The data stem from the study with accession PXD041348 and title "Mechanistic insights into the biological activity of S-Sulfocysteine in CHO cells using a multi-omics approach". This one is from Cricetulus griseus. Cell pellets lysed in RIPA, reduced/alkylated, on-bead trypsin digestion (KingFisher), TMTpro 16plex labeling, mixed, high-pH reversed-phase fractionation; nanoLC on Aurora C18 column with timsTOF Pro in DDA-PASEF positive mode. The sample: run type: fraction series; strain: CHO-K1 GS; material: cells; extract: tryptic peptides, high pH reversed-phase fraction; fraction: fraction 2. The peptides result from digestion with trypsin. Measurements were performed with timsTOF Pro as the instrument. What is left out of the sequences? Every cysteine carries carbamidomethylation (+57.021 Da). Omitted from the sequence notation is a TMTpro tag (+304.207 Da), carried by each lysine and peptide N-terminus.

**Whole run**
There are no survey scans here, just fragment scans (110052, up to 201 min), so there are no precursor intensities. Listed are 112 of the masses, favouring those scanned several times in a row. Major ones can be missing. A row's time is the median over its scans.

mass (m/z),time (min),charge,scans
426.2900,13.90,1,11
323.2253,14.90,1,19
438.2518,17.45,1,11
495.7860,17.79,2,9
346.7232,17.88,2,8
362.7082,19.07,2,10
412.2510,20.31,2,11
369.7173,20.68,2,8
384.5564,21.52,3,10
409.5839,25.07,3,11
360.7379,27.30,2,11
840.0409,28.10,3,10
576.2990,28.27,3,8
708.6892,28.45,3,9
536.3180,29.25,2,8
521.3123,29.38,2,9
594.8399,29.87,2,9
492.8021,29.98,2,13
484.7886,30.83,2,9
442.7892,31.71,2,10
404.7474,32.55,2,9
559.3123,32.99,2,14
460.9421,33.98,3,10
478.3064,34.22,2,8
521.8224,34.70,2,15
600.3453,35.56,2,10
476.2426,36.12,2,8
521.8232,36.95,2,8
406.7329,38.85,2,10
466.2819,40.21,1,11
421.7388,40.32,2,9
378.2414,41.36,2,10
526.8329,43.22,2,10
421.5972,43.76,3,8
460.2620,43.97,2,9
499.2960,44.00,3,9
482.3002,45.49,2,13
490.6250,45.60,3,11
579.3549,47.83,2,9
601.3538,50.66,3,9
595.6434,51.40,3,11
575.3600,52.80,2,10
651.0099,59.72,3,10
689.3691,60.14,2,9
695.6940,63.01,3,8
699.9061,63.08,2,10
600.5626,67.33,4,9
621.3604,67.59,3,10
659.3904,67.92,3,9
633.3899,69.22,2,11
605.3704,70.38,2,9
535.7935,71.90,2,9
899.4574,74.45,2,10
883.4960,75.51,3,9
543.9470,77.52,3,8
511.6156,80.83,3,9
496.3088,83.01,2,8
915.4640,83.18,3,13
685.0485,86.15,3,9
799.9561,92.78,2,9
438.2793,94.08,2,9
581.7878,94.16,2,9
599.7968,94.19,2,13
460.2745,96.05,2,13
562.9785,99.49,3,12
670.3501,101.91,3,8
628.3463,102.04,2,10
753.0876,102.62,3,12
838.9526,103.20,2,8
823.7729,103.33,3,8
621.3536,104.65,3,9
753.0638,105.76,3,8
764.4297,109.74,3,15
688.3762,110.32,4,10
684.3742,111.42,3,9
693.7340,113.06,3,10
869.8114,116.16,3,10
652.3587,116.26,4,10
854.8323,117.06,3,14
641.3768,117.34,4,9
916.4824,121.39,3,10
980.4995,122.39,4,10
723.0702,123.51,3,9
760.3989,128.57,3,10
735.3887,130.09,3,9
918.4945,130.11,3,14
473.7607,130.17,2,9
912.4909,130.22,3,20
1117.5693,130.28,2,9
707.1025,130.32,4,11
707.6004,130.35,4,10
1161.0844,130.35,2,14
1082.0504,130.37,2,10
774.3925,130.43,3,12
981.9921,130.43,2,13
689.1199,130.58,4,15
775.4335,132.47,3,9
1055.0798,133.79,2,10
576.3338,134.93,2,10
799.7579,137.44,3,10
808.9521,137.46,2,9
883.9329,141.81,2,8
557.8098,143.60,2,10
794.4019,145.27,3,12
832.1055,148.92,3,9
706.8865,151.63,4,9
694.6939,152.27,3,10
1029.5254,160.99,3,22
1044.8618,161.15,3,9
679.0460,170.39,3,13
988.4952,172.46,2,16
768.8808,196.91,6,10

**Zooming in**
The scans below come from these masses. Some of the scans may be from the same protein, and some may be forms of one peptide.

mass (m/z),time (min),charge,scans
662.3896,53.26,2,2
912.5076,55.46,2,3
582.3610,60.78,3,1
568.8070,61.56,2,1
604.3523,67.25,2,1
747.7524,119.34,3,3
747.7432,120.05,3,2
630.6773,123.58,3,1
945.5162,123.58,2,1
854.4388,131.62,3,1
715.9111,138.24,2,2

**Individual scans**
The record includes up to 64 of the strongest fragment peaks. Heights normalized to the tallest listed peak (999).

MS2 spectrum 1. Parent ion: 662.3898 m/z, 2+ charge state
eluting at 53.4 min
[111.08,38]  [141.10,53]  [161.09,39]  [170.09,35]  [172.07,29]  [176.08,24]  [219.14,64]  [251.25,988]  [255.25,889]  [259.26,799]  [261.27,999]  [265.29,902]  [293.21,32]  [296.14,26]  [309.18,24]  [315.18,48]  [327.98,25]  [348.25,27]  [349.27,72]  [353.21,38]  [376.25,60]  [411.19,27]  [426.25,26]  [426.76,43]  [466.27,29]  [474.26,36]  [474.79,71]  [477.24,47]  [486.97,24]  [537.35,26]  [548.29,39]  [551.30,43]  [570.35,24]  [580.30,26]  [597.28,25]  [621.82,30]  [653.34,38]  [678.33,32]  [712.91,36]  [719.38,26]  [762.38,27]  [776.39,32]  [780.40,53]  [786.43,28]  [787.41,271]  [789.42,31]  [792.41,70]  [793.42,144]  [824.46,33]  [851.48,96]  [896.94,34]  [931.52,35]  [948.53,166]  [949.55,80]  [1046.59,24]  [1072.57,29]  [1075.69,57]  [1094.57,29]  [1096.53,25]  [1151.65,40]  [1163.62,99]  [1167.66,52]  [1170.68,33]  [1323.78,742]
Best hit: APPTDSK
How sure: 90%
Assigned peaks: 851.48: y5, 426.25: y5++, 948.53: y6, 376.25: b1, 570.35: b3, 786.43: b5, 348.25: a1, 1323.78: parent

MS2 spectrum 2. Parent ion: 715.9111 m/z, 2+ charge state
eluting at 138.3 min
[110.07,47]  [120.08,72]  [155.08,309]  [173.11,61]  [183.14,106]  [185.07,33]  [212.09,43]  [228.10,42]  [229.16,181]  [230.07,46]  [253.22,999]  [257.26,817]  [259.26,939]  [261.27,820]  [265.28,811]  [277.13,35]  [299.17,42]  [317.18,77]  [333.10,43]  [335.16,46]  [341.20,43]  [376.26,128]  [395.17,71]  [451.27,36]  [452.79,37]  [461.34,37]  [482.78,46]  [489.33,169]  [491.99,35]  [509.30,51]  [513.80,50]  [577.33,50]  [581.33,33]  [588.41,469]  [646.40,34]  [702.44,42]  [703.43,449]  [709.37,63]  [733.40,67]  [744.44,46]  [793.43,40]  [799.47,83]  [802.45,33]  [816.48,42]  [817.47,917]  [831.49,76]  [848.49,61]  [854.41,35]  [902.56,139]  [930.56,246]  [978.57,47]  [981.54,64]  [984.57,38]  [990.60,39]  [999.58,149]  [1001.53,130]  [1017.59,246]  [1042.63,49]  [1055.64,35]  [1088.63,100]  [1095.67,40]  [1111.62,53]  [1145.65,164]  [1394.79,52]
Best hit: ALVDNLSAGGPL
How sure: 99%
Assigned peaks: 229.16: y2, 376.26: b1, 489.33: b2, 588.41: b3, 703.43: b4, 817.47: b5, 930.56: b6, 1017.59: b7, 1088.63: b8, 1145.65: b9, 799.47: b5-H2O, 999.58: b7-H2O, 461.34: a2, 902.56: a6

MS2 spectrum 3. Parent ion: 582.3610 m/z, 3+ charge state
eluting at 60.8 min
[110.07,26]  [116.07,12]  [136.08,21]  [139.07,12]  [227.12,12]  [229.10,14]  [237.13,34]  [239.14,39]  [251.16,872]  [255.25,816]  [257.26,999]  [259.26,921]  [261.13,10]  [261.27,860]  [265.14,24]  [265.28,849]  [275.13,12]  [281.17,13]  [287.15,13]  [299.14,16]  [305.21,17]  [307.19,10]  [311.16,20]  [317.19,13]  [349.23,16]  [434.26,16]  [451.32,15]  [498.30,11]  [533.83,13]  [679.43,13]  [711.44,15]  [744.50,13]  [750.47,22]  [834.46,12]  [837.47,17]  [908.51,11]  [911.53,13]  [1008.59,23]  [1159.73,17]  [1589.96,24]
Best hit: EKEAVEK
How sure: 55%
Assigned peaks: 451.32: y1, 679.43: y3, 750.47: y4, 434.26: b1, 498.30: b3++, 533.83: b4++, 305.21: tag ion

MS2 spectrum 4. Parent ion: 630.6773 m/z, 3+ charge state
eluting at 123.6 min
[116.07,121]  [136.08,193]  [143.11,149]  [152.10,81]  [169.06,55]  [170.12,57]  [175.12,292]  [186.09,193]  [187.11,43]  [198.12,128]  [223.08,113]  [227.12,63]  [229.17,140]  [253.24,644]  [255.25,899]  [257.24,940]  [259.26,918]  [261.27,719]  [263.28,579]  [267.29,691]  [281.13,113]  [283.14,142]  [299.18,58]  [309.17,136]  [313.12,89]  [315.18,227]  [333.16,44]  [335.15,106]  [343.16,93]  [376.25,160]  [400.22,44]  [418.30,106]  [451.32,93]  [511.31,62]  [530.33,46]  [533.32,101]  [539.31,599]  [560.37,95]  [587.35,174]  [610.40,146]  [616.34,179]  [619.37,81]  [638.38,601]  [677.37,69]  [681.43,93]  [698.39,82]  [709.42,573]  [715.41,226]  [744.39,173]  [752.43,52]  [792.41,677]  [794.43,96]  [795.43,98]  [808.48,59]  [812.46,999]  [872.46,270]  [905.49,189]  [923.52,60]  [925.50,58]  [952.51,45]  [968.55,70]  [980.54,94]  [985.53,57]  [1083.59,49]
Best hit: LDSGDLLQQAQEIR
How sure: 90%
Assigned peaks: 175.12: y1, 616.34: y5, 744.39: y6, 872.46: y7, 985.53: y8, 418.30: b1, 533.32: b2, 677.37: b4, 792.41: b5, 905.49: b6, 400.22: y3-NH3
Probable second peptide in the scan: AYVAVDGVPQGILER [z=3] - 530.33: y4, 539.31: b2, 587.35: y5, 638.38: b3, 709.42: b4, 715.41: y6, 812.46: y7, 923.52: b6, 968.55: y9, 980.54: b7

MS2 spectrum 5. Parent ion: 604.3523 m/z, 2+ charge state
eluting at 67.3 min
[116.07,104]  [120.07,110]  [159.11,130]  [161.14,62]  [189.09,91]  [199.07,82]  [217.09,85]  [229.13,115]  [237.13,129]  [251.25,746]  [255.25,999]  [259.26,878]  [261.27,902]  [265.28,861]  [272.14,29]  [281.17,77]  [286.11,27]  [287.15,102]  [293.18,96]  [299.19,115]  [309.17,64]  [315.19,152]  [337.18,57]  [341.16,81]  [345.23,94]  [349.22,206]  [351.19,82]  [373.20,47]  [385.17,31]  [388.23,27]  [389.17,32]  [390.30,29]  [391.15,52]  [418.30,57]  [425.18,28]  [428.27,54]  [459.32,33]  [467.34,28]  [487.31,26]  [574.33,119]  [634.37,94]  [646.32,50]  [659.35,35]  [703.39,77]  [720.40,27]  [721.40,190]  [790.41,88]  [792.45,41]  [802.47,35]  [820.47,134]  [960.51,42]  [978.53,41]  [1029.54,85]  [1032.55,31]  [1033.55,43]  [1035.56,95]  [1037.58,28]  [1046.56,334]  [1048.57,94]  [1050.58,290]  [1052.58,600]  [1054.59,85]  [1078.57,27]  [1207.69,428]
Best hit: LSESVVNR
How sure: 90%
Assigned peaks: 388.23: y3, 574.33: y5, 790.41: y7, 418.30: b1, 634.37: b3, 721.40: b4, 820.47: b5, 272.14: y2-NH3, 390.30: a1, 1207.69: parent

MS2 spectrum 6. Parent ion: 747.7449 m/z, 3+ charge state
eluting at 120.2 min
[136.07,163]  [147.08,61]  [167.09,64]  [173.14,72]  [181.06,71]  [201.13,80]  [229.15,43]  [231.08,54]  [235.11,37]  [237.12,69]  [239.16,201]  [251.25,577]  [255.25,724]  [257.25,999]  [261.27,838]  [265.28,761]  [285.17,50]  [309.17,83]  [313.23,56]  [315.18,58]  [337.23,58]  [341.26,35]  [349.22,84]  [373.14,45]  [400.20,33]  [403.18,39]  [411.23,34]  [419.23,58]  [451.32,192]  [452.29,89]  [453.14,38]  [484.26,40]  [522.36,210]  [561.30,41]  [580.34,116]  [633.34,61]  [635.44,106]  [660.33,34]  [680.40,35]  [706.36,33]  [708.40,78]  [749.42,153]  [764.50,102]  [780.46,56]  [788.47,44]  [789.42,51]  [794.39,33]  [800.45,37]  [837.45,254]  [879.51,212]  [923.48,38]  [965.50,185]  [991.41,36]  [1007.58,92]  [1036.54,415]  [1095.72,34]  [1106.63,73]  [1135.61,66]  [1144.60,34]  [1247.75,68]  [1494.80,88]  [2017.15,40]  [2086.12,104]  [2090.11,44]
Best hit: FQQEQAVVQDELAK
How sure: 90%
Assigned peaks: 451.32: y1, 522.36: y2, 635.44: y3, 764.50: y4, 879.51: y5, 1007.58: y6, 1106.63: y7, 580.34: b2, 708.40: b3, 837.45: b4, 965.50: b5, 1036.54: b6, 1135.61: b7, 680.40: a3

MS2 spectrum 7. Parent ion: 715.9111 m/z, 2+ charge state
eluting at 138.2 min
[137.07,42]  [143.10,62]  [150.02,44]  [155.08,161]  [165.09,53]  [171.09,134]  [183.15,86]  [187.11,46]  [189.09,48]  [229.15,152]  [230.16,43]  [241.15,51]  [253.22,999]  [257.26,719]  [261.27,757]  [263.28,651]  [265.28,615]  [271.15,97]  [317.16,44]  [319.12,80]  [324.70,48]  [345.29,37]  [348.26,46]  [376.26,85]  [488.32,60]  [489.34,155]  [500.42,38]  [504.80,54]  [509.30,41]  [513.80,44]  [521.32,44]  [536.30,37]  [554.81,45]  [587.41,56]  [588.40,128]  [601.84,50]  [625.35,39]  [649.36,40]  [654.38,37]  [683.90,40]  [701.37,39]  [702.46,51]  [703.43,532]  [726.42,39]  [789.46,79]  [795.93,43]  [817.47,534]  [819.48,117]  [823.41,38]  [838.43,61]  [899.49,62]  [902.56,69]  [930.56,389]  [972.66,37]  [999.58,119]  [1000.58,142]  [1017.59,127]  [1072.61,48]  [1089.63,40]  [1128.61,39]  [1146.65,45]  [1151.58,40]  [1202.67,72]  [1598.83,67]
Same precursor as scan 2 and at about the same time. The peaks in common include that scan's b1, b4, b5, b6, b7 and y2.
Best hit: ALVDNLSAGGPL
How sure: 99%
Assigned peaks: 229.15: y2, 376.26: b1, 703.43: b4, 817.47: b5, 930.56: b6, 1017.59: b7, 1202.67: b10, 999.58: b7-H2O, 348.26: a1, 902.56: a6, 1000.58: b7-H2O 13C

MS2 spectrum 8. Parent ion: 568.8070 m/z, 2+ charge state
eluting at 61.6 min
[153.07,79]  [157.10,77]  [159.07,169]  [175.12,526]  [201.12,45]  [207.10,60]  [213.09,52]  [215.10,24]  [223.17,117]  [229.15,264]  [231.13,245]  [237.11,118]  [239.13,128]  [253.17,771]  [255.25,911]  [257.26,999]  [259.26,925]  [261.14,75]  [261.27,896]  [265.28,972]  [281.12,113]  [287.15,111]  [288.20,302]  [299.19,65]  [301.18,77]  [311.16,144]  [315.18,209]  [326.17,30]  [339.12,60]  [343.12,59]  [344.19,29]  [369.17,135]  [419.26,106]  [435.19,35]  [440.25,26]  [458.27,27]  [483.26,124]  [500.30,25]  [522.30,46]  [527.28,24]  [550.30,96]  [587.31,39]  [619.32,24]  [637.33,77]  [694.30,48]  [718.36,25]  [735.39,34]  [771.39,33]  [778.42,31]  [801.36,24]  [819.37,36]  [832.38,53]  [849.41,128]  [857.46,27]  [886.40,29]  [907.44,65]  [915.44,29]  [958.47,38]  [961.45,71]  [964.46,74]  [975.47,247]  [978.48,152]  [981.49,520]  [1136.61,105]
Best hit: NMSPDLR
How sure: 90%
Assigned peaks: 175.12: y1, 288.20: y2, 587.31: y5, 718.36: y6, 419.26: b1, 550.30: b2, 637.33: b3, 849.41: b5, 483.26: y4-NH3, 619.32: b3-H2O, 832.38: b5-NH3, 522.30: a2, 1136.61: parent

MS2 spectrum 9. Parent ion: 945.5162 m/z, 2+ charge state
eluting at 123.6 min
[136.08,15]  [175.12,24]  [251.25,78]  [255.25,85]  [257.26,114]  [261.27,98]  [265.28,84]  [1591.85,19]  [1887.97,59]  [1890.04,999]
Best hit: LDSGDLLQQAQEIR
How sure: 60%
Assigned peaks: 175.12: y1, 1890.04: parent

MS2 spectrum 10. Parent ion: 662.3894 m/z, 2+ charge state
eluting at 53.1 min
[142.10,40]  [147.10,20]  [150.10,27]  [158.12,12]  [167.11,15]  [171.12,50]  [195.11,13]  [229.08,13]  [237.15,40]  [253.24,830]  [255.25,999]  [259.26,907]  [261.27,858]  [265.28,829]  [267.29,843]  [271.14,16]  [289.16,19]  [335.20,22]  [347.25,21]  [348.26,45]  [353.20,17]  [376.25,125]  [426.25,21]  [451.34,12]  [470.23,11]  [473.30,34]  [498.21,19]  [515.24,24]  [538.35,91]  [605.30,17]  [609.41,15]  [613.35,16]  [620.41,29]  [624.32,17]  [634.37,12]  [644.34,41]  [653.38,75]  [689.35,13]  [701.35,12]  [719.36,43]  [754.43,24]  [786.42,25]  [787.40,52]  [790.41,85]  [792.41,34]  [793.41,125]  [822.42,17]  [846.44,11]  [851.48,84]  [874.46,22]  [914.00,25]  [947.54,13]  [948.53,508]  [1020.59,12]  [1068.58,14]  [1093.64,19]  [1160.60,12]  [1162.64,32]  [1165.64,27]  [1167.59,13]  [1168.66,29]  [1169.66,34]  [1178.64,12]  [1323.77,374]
Same precursor as scan 1 and at about the same time. Recurring here: that scan's b1, b5, y5, y5++ and y6.
Best hit: APPTDSK
How sure: 90%
Assigned peaks: 538.35: y2, 653.38: y3, 754.43: y4, 851.48: y5, 426.25: y5++, 948.53: y6, 376.25: b1, 473.30: b2, 786.42: b5, 348.26: a1, 1323.77: parent

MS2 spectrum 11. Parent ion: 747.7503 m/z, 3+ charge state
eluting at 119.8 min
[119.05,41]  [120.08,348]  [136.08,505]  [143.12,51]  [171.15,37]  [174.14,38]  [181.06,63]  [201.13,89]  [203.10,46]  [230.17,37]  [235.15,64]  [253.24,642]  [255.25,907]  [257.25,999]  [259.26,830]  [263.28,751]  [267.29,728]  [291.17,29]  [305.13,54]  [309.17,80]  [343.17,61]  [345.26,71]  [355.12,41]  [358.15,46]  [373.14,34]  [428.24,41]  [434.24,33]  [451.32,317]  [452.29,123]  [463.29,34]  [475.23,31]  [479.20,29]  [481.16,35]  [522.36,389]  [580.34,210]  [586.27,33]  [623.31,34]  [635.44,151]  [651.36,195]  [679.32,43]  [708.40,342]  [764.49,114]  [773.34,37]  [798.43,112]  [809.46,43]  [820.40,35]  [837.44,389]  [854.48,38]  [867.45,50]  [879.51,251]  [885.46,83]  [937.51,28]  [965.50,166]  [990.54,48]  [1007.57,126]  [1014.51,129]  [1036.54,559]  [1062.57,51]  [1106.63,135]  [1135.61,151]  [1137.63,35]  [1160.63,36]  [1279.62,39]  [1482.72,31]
The same precursor as scan 6 and at about the same time. Recurring here: that scan's b7, y1, y2, y3, y4, y5, y6 and y7.
Best hit: FQQEQAVVQDELAK
How sure: 99%
Assigned peaks: 451.32: y1, 522.36: y2, 635.44: y3, 764.49: y4, 879.51: y5, 1007.57: y6, 1106.63: y7, 452.29: b1, 580.34: b2, 708.40: b3, 837.44: b4, 965.50: b5, 1036.54: b6, 1135.61: b7, 990.54: y6-NH3, 937.51: a5, 355.12: int QDE-H2O, 373.14: int QDE, 120.08: immonium F

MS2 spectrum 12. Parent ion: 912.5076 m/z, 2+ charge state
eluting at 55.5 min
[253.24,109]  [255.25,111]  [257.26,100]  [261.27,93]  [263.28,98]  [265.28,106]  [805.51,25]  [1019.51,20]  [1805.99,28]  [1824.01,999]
Best hit: AESGGGQQPSAVK
How sure: 60%
Assigned peaks: 805.51: y5, 1019.51: b8, 1824.01: parent

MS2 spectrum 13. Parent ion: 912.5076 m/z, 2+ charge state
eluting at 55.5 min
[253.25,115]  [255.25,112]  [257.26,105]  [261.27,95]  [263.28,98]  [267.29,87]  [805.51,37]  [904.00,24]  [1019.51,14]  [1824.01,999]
Best hit: AESGGGQQPSAVK
How sure: 60%
Assigned peaks: 805.51: y5, 1019.51: b8, 904.00: parent-NH3++, 1824.01: parent

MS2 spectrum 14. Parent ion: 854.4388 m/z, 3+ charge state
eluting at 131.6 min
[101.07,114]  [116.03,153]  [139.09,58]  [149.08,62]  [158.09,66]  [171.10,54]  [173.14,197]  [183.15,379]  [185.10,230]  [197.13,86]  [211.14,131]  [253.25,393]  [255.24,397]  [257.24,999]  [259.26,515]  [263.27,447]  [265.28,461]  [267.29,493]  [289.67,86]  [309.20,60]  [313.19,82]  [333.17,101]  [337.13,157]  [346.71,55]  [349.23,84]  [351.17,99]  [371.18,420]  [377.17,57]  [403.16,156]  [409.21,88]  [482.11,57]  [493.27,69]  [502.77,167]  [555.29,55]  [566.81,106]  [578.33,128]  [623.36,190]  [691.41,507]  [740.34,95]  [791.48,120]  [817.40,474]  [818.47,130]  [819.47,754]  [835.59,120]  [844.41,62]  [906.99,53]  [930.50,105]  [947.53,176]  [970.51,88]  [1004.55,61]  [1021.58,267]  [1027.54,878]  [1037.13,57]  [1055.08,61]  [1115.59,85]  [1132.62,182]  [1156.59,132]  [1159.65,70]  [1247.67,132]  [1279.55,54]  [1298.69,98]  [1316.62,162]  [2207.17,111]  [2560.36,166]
Best hit: LCLQQGQLCEPLPSLEESR
How sure: 99%
Assigned peaks: 817.40: y7, 409.21: y7++, 930.50: y8, 1027.54: y9, 1156.59: y10, 1316.62: y11, 578.33: b2, 691.41: b3, 819.47: b4, 947.53: b5, 1004.55: b6, 1132.62: b7, 158.09: y1-NH3, 1115.59: b7-NH3, 791.48: a4

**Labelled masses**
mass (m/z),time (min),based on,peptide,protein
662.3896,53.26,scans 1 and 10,APPTDSK,Chchd6
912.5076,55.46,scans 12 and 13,AESGGGQQPSAVK (uncertain),"Chchd6, if the peptide is right"
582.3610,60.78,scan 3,EKEAVEK (uncertain),"Chchd6, if the peptide is right"
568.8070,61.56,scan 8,NMSPDLR,Adducin 3 (A0A8C2M9D6)
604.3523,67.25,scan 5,LSESVVNR,Chchd6
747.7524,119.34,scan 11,FQQEQAVVQDELAK,Chchd6
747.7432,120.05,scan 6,FQQEQAVVQDELAK,Chchd6
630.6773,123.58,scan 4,LDSGDLLQQAQEIR,Nicotinate phosphoribosyltransferase (A0A061IGU8)
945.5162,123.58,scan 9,LDSGDLLQQAQEIR (uncertain),"Nicotinate phosphoribosyltransferase (A0A061IGU8), if the peptide is right"
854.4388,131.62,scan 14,LCLQQGQLCEPLPSLEESR,Nicotinate phosphoribosyltransferase (A0A061IGU8)
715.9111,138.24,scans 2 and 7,ALVDNLSAGGPL,Nicotinate phosphoribosyltransferase (A0A061IGU8)

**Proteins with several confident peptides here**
- Scans 1, 5, 6, 10 and 11: 3 peptides of MICOS complex subunit MIC25 isoform X3 (Chchd6, A0A9J7GHU2). These scans cover residues 30-37, 94-100 and 122-135 of its 276 residues. Scans 3, 12 and 13 may belong here too.
- Scans 2, 4, 7 and 14: 3 peptides of Nicotinate phosphoribosyltransferase (H671_2g6375, A0A061IGU8). These scans cover residues 317-330, 474-492 and 525-536 of its 973 residues. Scan 9 may belong here too.